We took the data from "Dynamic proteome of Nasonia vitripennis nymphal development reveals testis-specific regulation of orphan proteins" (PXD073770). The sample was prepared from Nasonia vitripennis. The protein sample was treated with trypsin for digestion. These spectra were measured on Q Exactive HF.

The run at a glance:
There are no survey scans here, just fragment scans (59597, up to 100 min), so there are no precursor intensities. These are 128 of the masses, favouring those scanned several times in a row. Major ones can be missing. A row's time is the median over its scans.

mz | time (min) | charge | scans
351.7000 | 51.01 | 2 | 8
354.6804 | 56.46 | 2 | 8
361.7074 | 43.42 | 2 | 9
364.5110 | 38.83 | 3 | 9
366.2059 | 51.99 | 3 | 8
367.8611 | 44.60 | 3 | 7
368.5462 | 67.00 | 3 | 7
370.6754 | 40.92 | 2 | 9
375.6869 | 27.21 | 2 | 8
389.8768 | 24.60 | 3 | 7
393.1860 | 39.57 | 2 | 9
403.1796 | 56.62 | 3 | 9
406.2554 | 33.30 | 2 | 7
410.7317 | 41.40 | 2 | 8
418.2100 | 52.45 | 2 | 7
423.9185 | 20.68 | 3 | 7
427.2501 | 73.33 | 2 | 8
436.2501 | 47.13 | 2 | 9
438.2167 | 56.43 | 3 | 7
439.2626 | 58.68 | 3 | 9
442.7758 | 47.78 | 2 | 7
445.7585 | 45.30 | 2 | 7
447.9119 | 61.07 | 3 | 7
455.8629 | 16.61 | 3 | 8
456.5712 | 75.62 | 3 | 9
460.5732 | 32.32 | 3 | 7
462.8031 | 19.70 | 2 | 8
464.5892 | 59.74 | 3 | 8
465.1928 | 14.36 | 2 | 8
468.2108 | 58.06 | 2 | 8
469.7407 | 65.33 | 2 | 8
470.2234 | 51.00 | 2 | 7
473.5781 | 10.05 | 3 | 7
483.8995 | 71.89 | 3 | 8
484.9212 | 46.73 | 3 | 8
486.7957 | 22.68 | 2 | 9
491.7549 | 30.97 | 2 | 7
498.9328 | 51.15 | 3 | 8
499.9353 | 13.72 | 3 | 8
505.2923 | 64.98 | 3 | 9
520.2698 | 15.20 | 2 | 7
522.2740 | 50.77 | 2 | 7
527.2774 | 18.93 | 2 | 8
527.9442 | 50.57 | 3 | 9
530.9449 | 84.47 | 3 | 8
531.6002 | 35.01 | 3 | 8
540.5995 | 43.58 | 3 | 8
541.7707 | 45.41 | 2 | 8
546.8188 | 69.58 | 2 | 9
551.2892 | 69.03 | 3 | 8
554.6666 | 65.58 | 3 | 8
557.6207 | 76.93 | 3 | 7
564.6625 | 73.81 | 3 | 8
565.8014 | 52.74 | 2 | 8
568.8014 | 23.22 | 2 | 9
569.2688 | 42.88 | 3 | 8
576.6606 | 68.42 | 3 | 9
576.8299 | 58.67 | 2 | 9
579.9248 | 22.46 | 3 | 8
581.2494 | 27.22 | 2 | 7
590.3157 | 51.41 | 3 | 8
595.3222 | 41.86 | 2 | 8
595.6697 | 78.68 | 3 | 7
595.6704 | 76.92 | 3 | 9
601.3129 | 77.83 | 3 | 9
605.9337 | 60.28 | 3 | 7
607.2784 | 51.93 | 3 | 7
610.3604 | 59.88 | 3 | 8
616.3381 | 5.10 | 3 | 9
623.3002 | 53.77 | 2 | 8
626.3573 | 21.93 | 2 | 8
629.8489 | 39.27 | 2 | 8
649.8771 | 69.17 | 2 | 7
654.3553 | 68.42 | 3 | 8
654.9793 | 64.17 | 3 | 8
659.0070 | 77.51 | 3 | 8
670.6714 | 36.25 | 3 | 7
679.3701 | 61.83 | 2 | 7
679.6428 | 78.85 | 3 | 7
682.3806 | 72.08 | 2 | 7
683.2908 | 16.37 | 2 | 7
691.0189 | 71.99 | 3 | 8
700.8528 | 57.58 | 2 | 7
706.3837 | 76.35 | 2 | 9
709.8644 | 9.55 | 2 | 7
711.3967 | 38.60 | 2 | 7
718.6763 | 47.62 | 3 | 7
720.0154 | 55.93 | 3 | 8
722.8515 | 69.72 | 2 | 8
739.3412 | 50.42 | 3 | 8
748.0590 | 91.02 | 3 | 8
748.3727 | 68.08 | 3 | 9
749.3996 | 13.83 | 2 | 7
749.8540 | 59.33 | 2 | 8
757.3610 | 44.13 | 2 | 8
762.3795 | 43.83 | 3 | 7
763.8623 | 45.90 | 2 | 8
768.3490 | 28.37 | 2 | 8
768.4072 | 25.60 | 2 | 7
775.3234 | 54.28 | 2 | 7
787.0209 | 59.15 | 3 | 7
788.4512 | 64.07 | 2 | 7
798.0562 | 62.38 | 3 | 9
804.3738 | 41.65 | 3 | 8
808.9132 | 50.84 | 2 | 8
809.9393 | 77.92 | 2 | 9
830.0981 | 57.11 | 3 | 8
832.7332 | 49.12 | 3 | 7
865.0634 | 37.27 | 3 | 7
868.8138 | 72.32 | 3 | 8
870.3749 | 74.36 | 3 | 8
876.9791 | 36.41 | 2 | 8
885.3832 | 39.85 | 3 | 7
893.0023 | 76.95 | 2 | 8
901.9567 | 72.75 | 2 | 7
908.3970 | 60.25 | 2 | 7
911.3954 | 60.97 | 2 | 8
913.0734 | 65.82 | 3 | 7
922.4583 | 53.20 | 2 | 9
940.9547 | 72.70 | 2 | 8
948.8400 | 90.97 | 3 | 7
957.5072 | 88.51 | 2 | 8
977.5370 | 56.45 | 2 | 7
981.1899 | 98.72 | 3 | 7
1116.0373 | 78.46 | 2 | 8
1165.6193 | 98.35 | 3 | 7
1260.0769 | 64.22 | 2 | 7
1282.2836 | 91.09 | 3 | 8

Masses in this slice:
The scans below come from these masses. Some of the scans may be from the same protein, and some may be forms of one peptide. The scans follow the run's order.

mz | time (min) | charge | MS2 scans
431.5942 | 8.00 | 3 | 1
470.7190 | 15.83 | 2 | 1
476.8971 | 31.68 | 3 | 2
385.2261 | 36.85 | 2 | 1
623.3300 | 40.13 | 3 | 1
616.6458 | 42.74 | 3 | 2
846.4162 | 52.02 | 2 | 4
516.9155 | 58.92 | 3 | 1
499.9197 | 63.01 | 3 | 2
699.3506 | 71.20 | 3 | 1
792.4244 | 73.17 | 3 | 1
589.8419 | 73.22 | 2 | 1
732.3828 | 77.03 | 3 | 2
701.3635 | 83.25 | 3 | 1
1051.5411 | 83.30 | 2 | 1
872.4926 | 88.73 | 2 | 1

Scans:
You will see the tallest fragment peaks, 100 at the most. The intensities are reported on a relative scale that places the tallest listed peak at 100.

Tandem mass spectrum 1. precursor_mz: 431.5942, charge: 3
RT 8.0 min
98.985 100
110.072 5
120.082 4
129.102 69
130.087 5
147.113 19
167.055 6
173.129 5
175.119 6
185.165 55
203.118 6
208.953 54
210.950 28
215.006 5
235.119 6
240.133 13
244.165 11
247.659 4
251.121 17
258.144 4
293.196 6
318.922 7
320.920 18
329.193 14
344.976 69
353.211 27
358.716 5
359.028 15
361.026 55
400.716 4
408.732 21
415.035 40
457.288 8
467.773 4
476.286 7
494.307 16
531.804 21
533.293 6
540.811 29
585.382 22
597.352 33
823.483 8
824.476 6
Peptide call: VIEKNSKPHIK 0.99
Peak annotations:
ion	m/z
y1-H2O	129.102
a2	185.165
y10++	597.352
y9++	540.811
y9-H2O++	531.804
y1	147.113
y4	494.307
y7	823.483
y8++	476.286
y1-NH3	130.087
imm. H	110.072
y4++	247.659
y8-NH3++	467.773

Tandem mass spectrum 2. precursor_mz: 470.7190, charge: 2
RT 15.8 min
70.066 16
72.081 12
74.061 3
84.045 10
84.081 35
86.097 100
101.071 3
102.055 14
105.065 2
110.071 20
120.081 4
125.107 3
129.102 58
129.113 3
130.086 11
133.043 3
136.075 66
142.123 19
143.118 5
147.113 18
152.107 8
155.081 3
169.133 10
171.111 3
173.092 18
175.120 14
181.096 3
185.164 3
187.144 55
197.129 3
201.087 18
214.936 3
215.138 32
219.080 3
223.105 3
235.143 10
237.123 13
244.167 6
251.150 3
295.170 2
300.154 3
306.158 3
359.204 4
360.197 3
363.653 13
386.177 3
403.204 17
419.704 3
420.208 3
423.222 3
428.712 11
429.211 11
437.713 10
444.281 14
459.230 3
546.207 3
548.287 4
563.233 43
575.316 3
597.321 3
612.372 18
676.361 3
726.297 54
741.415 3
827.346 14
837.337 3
Peptide call: LTYC[Carbamidomethyl]NNR 0.98
Peak annotations:
ion	m/z
imm. L/I	86.097
imm. Y	136.075
a2	187.144
y5	726.297
y4	563.233
b2	215.138
y3	403.204
y6	827.346
y1	175.120
y5++	363.653
imm. T	74.061
imm. C(cam)	133.043
b2-H2O	197.129
y4-NH3	546.207
y3-NH3	386.177
imm. R	129.113

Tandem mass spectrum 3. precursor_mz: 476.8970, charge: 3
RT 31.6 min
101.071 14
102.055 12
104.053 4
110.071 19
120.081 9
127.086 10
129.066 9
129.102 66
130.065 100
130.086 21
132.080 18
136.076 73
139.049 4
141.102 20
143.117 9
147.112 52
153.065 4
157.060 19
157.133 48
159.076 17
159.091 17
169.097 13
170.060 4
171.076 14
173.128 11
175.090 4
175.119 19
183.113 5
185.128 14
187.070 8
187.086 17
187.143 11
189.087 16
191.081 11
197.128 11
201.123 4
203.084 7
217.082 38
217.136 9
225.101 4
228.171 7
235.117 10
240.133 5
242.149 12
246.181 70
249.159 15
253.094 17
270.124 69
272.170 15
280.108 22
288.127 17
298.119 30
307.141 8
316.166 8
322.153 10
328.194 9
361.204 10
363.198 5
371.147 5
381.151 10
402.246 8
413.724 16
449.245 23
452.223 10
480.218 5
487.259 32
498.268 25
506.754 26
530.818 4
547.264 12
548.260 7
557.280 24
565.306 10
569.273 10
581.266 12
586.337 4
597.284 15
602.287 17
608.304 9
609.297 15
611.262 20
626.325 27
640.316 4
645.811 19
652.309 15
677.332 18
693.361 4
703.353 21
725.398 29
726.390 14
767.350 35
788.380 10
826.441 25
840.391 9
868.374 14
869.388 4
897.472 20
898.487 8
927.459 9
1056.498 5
Peptide call: EWTDATVQHDVK 0.99
Peak annotations:
ion	m/z
y2	246.181
y1-H2O	129.102
y1	147.112
b2-H2O	298.119
y6	725.398
y5	626.325
y9++	506.754
y4	498.268
y7	826.441
y10++	557.280
y8++	449.245
y1-NH3	130.086
y8	897.472
imm. H	110.071
imm. W	159.091
y7++	413.724
y5-NH3	609.297
imm. Q	101.071
a1	102.055
y3	361.204
QHD internal	381.151
y5-H2O	608.304
y2-H2O	228.171
VQHD internal	480.218
y6++	363.198

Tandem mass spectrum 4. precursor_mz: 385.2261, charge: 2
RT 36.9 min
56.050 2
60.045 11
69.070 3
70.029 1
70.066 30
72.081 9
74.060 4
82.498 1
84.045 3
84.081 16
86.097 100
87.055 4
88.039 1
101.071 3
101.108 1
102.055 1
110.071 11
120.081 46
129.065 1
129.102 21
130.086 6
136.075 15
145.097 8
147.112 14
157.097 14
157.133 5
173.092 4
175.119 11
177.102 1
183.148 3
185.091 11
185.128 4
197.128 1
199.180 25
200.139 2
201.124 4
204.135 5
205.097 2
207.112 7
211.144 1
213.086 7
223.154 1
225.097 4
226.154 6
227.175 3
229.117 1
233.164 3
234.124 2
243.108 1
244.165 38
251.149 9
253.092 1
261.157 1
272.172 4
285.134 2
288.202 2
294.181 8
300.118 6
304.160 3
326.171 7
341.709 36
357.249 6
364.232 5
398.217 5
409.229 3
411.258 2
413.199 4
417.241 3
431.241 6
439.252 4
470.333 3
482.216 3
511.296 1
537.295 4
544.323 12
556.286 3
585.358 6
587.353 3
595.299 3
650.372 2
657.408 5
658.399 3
Peptide call: SPDLIPK 0.99
Peak annotations:
ion	m/z
imm. L/I	86.097
y2	244.165
y6++	341.709
imm. P	70.066
LI-CO internal	199.180
y1-H2O	129.102
imm. K-NH3	84.081
a2	157.097
y1	147.112
a1	60.045
b2	185.091
PD internal	213.086
PDL internal	326.171
y2-H2O	226.154
y3	357.249
y1-NH3	130.086
y5	585.358
b3	300.118
b4	413.199
PDLI internal	439.252
DL-CO internal	201.124
LI internal	227.175
IP-CO internal	183.148
y4	470.333
imm. D	88.039
DL internal	229.117
IP internal	211.144
imm. K	101.108

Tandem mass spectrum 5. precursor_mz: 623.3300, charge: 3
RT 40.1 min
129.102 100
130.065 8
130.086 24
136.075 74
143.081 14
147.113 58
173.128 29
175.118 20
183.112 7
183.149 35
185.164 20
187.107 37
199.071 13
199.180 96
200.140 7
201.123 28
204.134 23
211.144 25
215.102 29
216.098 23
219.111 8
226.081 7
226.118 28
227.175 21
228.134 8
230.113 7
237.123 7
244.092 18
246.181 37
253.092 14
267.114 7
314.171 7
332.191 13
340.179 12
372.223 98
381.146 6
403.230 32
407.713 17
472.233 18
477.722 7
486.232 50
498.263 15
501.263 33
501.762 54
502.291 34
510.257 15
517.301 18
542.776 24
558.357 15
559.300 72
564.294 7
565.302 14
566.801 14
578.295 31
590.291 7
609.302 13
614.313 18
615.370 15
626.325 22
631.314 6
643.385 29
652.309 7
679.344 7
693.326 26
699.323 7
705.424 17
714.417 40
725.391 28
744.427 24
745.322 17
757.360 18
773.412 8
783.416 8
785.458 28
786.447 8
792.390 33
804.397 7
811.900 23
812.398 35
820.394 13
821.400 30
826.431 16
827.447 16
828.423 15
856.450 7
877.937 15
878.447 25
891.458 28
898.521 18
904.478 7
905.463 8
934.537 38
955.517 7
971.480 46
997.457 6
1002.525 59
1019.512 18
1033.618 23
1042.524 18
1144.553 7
Relative to scan 3, this peptide measures about 439.30 Da heavier. Recurring here: scan 3's y1, y2, y4, y5, y6 and y7.
Peptide call: LIGREWTDATVQHDVK 0.99
Peak annotations:
ion	m/z
y1-H2O	129.102
a2	199.180
y1	147.113
b8	971.480
y2	246.181
y14-H2O++	812.398
y14++	821.400
y6	725.391
y15++ M+1	878.447
y1-NH3	130.086
b14++	811.900
y5	626.325
b2	227.175
b9	1042.524
y7	826.431
y15++	877.937
y4	498.263
y5-NH3	609.302

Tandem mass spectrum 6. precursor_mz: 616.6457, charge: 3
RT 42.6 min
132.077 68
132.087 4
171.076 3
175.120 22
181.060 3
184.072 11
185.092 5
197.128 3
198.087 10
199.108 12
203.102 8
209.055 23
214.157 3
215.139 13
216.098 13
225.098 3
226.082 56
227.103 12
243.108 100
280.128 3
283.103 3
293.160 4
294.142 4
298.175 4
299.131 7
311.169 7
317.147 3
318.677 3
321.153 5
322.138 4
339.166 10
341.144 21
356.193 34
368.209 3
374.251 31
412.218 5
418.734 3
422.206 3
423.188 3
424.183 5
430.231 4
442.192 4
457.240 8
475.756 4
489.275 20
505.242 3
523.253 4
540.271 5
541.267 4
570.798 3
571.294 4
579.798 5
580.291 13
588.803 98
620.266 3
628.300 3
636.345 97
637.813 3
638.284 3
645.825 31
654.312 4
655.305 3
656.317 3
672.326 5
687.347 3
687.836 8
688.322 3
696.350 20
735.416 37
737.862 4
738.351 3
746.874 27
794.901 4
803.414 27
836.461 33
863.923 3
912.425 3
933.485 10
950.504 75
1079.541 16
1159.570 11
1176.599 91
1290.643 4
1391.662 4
Peptide call: NQLTTNPENTVFDAKR 0.99
Peak annotations:
ion	m/z
b2	243.108
y10++	588.803
y5	636.345
y10	1176.599
y8	950.504
b2-NH3	226.082
y6	735.416
b3	356.193
y7	836.461
y3	374.251
y11++	645.825
y14++	803.414
y13++	746.874
y1	175.120
NPE internal	341.144
y4	489.275
y12++	696.350
y9	1079.541
TN internal	216.098
LT internal	215.139
y10-NH3++	580.291
PE internal	227.103
PE-CO internal	199.108
y10-NH3	1159.570
y8-NH3	933.485
TN-H2O internal	198.087
b3-NH3	339.166
TT internal	203.102
b4	457.240
y12-NH3++	687.836
TT-H2O internal	185.092
y10-H2O++	579.798
b6	672.326
y11	1290.643
y14-NH3++	794.901
TNPE internal	442.192
LTTN internal	430.231
y13-H2O++	737.862
y8++	475.756
b2-H2O	225.098
b6-NH3	655.305
y12-H2O++	687.347
TTN internal	317.147
y6++	368.209
LT-H2O internal	197.128
y7++	418.734
y5++	318.677

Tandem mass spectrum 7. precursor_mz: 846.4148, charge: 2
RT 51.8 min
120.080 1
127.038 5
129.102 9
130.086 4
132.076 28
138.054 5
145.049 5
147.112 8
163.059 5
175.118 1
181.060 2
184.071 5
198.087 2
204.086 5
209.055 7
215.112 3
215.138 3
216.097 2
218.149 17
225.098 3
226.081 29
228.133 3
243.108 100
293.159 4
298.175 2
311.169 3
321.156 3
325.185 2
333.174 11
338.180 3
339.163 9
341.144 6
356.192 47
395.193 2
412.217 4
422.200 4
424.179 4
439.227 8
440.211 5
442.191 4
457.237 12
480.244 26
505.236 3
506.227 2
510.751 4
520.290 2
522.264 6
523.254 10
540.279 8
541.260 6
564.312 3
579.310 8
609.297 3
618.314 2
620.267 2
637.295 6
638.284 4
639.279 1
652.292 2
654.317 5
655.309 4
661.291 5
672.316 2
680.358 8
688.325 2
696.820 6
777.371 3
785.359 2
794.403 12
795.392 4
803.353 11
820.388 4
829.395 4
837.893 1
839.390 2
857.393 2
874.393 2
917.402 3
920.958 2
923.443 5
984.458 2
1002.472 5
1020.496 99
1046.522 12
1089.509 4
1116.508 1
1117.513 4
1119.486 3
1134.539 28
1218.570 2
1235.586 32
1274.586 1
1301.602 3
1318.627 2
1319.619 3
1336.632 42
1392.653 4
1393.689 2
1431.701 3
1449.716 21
Relative to scan 6, this peptide measures about 156.10 Da lighter. Shared peaks include scan 6's b2, b3 and b4. Shifted by that mass: that scan's y3 to 218.149 (y2 here), y4 to 333.174 (y3 here), y5 to 480.244 (y4 here), y6 to 579.310 (y5 here), y7 to 680.358 (y6 here).
Peptide call: NQLTTNPENTVFDAK 0.99
Peak annotations:
ion	m/z
b2	243.108
y9	1020.496
b3	356.192
y12	1336.632
y11	1235.586
b2-NH3	226.081
y10	1134.539
y4	480.244
y13	1449.716
y2	218.149
y7	794.403
b4	457.237
y3	333.174
b3-NH3	339.163
y1-H2O	129.102
y5	579.310
b4-H2O	439.227
y6	680.358
b5-H2O	540.279
y1	147.112
b5-NH3	541.260
NPE internal	341.144
y8	923.443
b6-H2O	654.317
b4-NH3	440.211
b6-NH3	655.309
y10-NH3	1117.513
y1-NH3	130.086
y9++	510.751
TNPE internal	442.191
b3-H2O	338.180
y7-NH3	777.371
a2	215.112
y13-H2O	1431.701
y11-H2O++	609.297
LT internal	215.138
y12-H2O M+1	1319.619
b2-H2O	225.098
TN internal	216.097
y11-NH3	1218.570
y12-H2O	1318.627
PENTVF internal	688.325
TN-H2O internal	198.087
imm. F	120.080
p-NH3++	837.893

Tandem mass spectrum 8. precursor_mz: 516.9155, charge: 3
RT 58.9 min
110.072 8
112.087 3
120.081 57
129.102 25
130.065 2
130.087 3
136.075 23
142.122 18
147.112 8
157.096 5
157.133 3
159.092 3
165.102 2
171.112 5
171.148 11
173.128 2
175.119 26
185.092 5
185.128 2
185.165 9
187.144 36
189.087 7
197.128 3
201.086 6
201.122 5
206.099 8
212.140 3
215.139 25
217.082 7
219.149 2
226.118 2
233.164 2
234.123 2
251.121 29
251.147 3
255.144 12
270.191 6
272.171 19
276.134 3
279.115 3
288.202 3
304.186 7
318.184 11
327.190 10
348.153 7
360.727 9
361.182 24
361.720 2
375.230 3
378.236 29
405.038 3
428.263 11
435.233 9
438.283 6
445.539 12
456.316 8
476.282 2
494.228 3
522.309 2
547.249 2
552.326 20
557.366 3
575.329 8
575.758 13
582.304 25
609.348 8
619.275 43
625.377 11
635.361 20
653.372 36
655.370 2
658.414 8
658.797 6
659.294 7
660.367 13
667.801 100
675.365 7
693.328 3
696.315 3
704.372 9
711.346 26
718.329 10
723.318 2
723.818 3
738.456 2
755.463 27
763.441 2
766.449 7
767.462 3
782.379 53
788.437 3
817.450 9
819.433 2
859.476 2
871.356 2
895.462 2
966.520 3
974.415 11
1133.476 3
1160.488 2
Peptide call: ITPSYVAFTADGER with a sodium ion in place of a proton (+21.982 Da); the site is not settled 0.90
Peak annotations:
ion	m/z
y12++	667.801
imm. F	120.081
y11++	619.275
a2	187.144
y1	175.119
b2	215.139
y3	361.182
imm. Y	136.075
y10++	575.758
y12+++	445.539
y13++	718.329
PSY internal	348.153
y12-NH3++	659.294
y12-H2O++	658.797
imm. R-NH3	112.087
y9++	494.228
y10-NH3	1133.476
b2-H2O	197.128
y8-NH3	871.356

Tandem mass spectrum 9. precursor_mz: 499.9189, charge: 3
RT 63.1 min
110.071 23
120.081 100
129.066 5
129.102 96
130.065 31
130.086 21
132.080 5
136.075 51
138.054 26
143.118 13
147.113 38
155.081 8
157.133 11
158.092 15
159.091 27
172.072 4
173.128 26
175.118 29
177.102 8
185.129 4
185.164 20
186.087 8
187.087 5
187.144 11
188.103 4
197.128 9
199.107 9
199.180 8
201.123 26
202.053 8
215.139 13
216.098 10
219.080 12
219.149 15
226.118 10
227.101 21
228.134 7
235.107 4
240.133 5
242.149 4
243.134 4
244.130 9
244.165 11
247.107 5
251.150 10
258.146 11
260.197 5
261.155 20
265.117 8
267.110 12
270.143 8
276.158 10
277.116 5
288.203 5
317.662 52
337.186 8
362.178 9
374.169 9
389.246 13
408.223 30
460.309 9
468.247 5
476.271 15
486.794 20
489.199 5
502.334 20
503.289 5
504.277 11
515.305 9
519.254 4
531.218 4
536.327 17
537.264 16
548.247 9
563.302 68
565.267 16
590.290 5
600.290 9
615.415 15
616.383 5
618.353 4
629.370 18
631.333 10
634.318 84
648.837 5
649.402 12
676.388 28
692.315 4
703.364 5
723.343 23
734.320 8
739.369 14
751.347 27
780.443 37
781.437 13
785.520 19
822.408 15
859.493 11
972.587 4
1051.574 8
Peptide call: NAIHEWLPEFNK 0.99
Peak annotations:
ion	m/z
imm. F	120.081
y1-H2O	129.102
y5	634.318
y5++	317.662
y1	147.113
y3	408.223
b6	751.347
imm. W	159.091
imm. H	110.071
y1-NH3	130.086
y2	261.155
b5	565.267
y4	537.264
a2	158.092
y2-NH3	244.130
b5-NH3	548.247
PEF internal	374.169
y9++	600.290
b2	186.087
b6-NH3	734.320
y4-H2O	519.254

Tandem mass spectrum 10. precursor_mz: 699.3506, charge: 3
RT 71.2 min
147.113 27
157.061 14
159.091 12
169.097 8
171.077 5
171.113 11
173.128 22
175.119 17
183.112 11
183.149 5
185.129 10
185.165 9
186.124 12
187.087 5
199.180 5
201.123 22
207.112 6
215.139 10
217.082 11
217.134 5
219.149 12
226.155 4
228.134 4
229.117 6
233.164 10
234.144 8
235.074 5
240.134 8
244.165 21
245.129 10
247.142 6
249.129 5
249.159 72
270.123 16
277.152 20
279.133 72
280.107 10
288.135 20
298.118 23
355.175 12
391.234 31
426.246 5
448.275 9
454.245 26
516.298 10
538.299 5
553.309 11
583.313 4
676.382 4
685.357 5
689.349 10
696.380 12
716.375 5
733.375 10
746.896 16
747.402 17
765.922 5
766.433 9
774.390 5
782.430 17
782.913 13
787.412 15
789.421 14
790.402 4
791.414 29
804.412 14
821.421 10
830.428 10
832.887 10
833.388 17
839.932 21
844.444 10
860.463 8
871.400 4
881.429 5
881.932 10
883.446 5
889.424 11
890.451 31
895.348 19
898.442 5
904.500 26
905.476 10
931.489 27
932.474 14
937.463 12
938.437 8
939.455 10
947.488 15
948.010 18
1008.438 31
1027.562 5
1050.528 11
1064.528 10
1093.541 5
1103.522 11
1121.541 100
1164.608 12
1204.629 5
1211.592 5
Peptide call: EWTDATVQHDVKFFPFK selected as M+1 0.98
Peak annotations:
ion	m/z
y15++	890.451
y3	391.234
y1	147.113
b2-H2O	298.118
y14++	839.932
a2	288.135
y2-NH3	277.152
y13++	782.430
y12++ M+1	747.402
y12++	746.896
imm. W	159.091
y9	1164.608
y11++	696.380
y15-NH3++	881.932
y8	1027.562
y4	538.299

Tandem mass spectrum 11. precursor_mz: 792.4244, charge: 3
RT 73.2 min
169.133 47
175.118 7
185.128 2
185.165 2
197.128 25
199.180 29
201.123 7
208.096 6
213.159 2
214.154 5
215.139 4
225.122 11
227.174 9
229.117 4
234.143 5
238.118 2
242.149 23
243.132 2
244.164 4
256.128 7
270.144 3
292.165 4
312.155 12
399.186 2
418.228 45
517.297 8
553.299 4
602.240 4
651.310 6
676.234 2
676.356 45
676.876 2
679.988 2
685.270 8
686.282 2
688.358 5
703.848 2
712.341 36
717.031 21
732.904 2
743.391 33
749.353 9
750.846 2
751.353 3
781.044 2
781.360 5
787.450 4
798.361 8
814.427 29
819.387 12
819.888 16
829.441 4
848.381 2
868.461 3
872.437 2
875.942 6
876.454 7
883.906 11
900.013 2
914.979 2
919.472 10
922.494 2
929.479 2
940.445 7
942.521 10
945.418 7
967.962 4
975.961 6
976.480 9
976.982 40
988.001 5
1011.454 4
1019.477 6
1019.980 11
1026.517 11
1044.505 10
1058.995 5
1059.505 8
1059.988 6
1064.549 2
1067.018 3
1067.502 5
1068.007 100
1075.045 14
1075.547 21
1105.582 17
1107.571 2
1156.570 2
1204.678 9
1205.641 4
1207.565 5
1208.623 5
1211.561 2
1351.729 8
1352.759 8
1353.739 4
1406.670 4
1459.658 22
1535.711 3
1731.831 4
Peptide call: LIPVDSGNDLFVYKAPEVPSSK 0.99
Peak annotations:
ion	m/z
y12++	676.356
y4	418.228
y18++	976.982
y7	743.391
a2	199.180
y8	814.427
y20++ M+1	1075.547
y20+++	717.031
y10	1105.582
y20++	1075.045
PVD internal	312.155
y19++	1026.517
y9	942.521
y17++	919.472
b2	227.174
y5	517.297
y12	1351.729
y16++	875.942
y2	234.143
y10++	553.299
y18-H2O++	967.962
PVDS internal	399.186
y13++	732.904

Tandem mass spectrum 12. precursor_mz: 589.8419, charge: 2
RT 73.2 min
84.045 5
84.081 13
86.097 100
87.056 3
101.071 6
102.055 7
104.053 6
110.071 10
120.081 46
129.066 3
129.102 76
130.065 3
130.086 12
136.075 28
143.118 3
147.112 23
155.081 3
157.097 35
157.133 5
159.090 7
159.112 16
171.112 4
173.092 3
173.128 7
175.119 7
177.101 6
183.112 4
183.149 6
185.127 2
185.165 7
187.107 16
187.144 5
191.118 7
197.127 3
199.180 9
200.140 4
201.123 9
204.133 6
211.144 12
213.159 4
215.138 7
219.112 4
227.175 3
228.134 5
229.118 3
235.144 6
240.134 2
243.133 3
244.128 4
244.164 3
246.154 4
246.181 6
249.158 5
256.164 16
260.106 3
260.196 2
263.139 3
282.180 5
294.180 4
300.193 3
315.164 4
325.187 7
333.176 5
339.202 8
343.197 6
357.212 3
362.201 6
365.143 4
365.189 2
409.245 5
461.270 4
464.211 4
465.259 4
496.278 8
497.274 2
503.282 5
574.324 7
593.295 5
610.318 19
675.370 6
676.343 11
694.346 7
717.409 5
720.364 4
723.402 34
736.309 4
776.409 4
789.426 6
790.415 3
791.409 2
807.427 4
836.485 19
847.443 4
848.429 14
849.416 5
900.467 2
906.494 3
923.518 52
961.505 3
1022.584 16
Peptide call: GVVSLLNSYVK 0.99
Peak annotations:
ion	m/z
imm. L/I	86.097
a2	129.102
y8	923.518
b2	157.097
y6	723.402
imm. Y	136.075
y1	147.112
y7	836.485
y5	610.318
VS-CO internal	159.112
b3	256.164
y9	1022.584
VS internal	187.107
imm. K-NH3	84.081
y1-NH3	130.086
LL-CO internal	199.180
SL internal	201.123
y4	496.278
b4-H2O	325.187
SL-CO internal	173.128
y6++	362.201
YV-CO internal	235.144
b4	343.197
y2	246.181
y3	409.245
y5-NH3	593.295
y9-NH3++	503.282
LN internal	228.134
VSL-H2O internal	282.180
LNS internal	315.164
NSY internal	365.143
NSYV internal	464.211
SL-H2O internal	183.112
LN-CO internal	200.140
YV internal	263.139
imm. N	87.056
y8-NH3	906.494
LL internal	227.175
VSL internal	300.193

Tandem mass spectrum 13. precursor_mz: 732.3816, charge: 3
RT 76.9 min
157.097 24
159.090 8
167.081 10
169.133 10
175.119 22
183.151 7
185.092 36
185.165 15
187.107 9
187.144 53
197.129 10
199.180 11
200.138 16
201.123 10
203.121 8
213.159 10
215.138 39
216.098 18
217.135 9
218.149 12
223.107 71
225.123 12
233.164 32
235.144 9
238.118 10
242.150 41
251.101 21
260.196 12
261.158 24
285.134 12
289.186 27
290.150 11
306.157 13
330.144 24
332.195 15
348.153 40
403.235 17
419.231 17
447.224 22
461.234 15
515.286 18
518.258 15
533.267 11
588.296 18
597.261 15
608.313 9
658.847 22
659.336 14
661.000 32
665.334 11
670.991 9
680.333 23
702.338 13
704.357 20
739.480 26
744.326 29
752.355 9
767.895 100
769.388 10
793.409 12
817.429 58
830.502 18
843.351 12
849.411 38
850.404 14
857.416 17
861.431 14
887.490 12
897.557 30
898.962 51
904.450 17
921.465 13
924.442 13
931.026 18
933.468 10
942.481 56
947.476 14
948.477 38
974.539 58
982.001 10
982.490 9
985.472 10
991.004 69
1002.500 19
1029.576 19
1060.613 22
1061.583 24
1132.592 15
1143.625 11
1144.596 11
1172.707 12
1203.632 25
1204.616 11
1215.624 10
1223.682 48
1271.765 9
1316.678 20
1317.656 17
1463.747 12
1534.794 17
Against scan 8, the neutral mass is about 646.40 Da heavier. Recurring here: scan 8's b2. Moved by the same mass, divided by the ion's charge: that scan's y9++ to 817.429 (y16++ here), y10++ to 898.962 (y17++ here), y11++ to 942.481 (y18++ here), y12++ to 991.004 (y19++ here), y12+++ to 661.000 (y19+++ here).
Peptide call: ITPSYVAFTADGERLIGDAAK 0.99
Peak annotations:
ion	m/z
y15++	767.895
y19++	991.004
y16++	817.429
y18++	942.481
a2	187.144
y17++	898.962
PSY internal	348.153
b2	215.138
y19+++	661.000
y3	289.186
PSY-H2O internal	330.144
y13++	658.847
PSYV internal	447.224
y13	1316.678
y10	1029.576
y10++	515.286
y15	1534.794
VAFT internal	419.231
y2-H2O	200.138
y5	461.234
PSYVA internal	518.258
y14	1463.747
y2	218.149
y11	1144.596
y2-NH3	201.123
y19-H2O++	982.001
y12	1215.624
y18-H2O++	933.468
b2-H2O	197.129
y12++	608.313
y19-NH3++	982.490

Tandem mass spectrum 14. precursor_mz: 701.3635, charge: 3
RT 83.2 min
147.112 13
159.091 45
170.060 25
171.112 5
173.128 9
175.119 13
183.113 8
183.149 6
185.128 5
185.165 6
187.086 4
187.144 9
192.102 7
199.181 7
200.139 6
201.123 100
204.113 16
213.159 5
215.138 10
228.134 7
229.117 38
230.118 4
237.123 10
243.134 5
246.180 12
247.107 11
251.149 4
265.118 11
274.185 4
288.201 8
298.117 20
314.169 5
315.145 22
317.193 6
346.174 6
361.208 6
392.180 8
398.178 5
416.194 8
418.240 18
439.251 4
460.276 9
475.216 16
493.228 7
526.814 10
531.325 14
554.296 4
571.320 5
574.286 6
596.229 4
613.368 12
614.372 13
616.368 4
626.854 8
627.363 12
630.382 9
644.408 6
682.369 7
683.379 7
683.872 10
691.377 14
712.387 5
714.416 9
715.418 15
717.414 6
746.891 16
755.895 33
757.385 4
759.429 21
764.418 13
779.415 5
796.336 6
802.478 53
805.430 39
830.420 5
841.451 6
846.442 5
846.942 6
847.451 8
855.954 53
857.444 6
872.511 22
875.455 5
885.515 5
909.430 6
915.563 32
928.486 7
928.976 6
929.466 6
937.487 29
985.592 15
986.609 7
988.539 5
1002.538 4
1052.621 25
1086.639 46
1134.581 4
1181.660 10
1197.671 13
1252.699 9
Peptide call: DLYTVEEAEHLTGLITAAR 0.99
Peak annotations:
ion	m/z
a2	201.123
y16++	855.954
y8	802.478
y15++	805.430
b2	229.117
y14++	755.895
y9	915.563
y17++	937.487
y10	1052.621
y4	418.240
b4-H2O	475.216
y14-H2O++	746.891
y5	531.325
y13++	691.377
y1	175.119
YT internal	265.118
YT-H2O internal	247.107
y10++	526.814
y11	1181.660
YT-CO internal	237.123
LT internal	215.138
LT-CO internal	187.144
y12	1252.699
y16-H2O++ M+1	847.451
y12++	626.854
b3	392.180
b4	493.228
y17-H2O++	928.486
y13-H2O++	682.369
b17++	928.976
y3	317.193
b5-H2O	574.286
y6	644.408
y16-H2O++	846.942
GL internal	171.112
HL internal	251.149
Further peaks fit a co-eluting peptide: WQTLIEAVVDVK (2+, m/z 700.89): y1 147.112, y2 246.180, b2 315.145, y3 361.208, b3 416.194, y4 460.276, y6 630.382, y7 759.429, y8 872.511, y9 985.592, y10 1086.639

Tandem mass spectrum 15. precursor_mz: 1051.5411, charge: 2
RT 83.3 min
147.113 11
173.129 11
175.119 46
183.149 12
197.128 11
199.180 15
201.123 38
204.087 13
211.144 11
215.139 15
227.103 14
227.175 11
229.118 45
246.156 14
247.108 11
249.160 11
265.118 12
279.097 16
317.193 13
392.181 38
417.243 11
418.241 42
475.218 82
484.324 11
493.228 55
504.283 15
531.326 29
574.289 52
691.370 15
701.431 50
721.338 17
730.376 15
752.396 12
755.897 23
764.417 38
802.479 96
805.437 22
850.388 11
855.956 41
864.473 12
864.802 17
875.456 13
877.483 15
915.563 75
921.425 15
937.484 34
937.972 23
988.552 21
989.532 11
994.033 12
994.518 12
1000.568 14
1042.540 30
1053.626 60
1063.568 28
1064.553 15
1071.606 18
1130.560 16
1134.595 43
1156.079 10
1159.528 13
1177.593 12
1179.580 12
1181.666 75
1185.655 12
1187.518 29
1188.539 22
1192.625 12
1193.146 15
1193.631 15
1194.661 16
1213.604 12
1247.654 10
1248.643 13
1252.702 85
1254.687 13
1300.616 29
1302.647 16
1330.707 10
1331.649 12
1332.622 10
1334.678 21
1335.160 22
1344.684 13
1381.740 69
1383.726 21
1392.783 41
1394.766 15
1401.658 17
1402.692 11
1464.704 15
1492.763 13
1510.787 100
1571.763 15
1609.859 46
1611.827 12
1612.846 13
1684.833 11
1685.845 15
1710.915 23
The same neutral mass as scan 14, at another charge and at about the same time. Shared peaks include scan 14's y9, y11, y12, y13++, y14++, y15++, y16++ and y17++.
Peptide call: DLYTVEEAEHLTGLITAAR 0.99
Peak annotations:
ion	m/z
y14	1510.787
y8	802.479
y12	1252.702
b4-H2O	475.218
y11	1181.666
y9	915.563
y13	1381.740
b4	493.228
b5-H2O	574.289
y7	701.431
y15	1609.859
y1	175.119
b2	229.118
y4	418.241
y16++	855.956
b3	392.181
a2	201.123
y17++	937.484
p-H2O++	1042.540
b11	1300.616
y5	531.326
b10	1187.518
y14++	755.897
y16	1710.915
y15++	805.437
b12	1401.658
b6	721.338
b8	921.425
b15 M+1	1685.845
LT internal	215.139
b14	1571.763
y13++	691.370
LI-CO internal	199.180
y2	246.156
y3	317.193
a10	1159.528
y14-H2O	1492.763
YT internal	265.118
y18++	994.033
YT-H2O internal	247.108
b15	1684.833
LI internal	227.175
b7	850.388
LT-H2O internal	197.128

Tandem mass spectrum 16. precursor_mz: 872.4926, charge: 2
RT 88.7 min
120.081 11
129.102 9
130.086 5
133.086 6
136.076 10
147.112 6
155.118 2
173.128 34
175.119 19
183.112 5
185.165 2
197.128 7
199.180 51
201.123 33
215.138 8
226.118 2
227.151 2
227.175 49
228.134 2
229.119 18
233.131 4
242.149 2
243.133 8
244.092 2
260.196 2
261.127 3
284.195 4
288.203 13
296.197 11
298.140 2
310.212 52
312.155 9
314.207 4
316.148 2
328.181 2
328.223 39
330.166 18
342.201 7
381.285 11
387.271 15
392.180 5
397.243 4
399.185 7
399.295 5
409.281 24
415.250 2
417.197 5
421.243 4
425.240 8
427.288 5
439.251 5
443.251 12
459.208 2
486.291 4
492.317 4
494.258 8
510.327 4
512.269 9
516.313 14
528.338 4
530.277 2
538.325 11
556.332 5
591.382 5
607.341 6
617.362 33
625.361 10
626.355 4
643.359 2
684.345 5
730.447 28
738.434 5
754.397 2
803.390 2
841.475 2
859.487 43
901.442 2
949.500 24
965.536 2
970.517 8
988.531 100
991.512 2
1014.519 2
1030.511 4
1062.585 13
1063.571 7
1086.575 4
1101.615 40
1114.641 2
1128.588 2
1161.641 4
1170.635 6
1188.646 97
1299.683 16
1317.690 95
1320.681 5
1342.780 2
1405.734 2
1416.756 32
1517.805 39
Peptide call: LLTVESIEEITEVLR 0.99
Peak annotations:
ion	m/z
y8	988.531
y10	1188.646
y11	1317.690
b3-H2O	310.212
a2	199.180
b2	227.175
y7	859.487
y9	1101.615
b3	328.223
y13	1517.805
TV-CO internal	173.128
TV internal	201.123
y5	617.362
y12	1416.756
y6	730.447
b4-H2O	409.281
y1	175.119
VE internal	229.119
TVE internal	330.166
y11-H2O	1299.683
y3	387.271
y4	516.313
y2	288.203
LTVE internal	443.251
b5-H2O	538.325
LTV-H2O internal	296.197
b6-H2O	625.361
TVE-H2O internal	312.155
IE internal	243.133
LT internal	215.138
y8-H2O	970.517
LT-H2O internal	197.128
EVL internal	342.201
y10-H2O	1170.635
b7-H2O	738.434
TV-H2O internal	183.112
a4	399.295
b5	556.332
TVES internal	417.197
b4	427.288
y7-H2O++	421.243
a5	528.338
LTV internal	314.207
ESIE internal	459.208
VES-H2O internal	298.140
y7-H2O	841.475
VES internal	316.148

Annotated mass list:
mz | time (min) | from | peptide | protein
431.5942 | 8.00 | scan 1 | VIEKNSKPHIK | Delta-aminolevulinic acid dehydratase (A0A7M7G5S9)
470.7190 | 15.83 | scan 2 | LTYC[Carbamidomethyl]NNR | protein O-GlcNAcase (A0A7M7G462)
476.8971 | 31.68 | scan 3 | EWTDATVQHDVK | Delta-aminolevulinic acid dehydratase (A0A7M7G5S9)
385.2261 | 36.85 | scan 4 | SPDLIPK | protein O-GlcNAcase (A0A7M7G462)
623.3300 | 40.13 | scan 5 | LIGREWTDATVQHDVK | Delta-aminolevulinic acid dehydratase (A0A7M7G5S9)
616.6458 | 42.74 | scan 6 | NQLTTNPENTVFDAKR | Delta-aminolevulinic acid dehydratase (A0A7M7G5S9)
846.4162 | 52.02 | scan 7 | NQLTTNPENTVFDAK | Delta-aminolevulinic acid dehydratase (A0A7M7G5S9)
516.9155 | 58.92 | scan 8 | ITPSYVAFTADGER with a sodium ion in place of a proton (+21.982 Da) (unlocalised) | Delta-aminolevulinic acid dehydratase (A0A7M7G5S9)
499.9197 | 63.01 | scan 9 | NAIHEWLPEFNK | protein O-GlcNAcase (A0A7M7G462)
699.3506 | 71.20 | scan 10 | EWTDATVQHDVKFFPFK selected as M+1 | Delta-aminolevulinic acid dehydratase (A0A7M7G5S9)
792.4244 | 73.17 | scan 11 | LIPVDSGNDLFVYKAPEVPSSK | protein O-GlcNAcase (A0A7M7G462)
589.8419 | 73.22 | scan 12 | GVVSLLNSYVK | protein O-GlcNAcase (A0A7M7G462)
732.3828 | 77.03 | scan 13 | ITPSYVAFTADGERLIGDAAK | Delta-aminolevulinic acid dehydratase (A0A7M7G5S9)
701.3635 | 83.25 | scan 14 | DLYTVEEAEHLTGLITAAR | protein O-GlcNAcase (A0A7M7G462)
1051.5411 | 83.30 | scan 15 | DLYTVEEAEHLTGLITAAR | protein O-GlcNAcase (A0A7M7G462)
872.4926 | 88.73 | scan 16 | LLTVESIEEITEVLR | protein O-GlcNAcase (A0A7M7G462)

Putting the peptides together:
- Scans 1, 3, 5, 6, 7, 8, 10 and 13: 8 peptides of Delta-aminolevulinic acid dehydratase (100120866, A0A7M7G5S9). These scans cover residues 368-436 of its 964 residues.
- Scans 2, 4, 9, 11, 12, 14, 15 and 16: 7 peptides of protein O-GlcNAcase (A0A7M7G462). These scans cover residues 66-84, 214-228, 256-262, 340-351, 654-660, 675-685 and 736-757 of its 954 residues.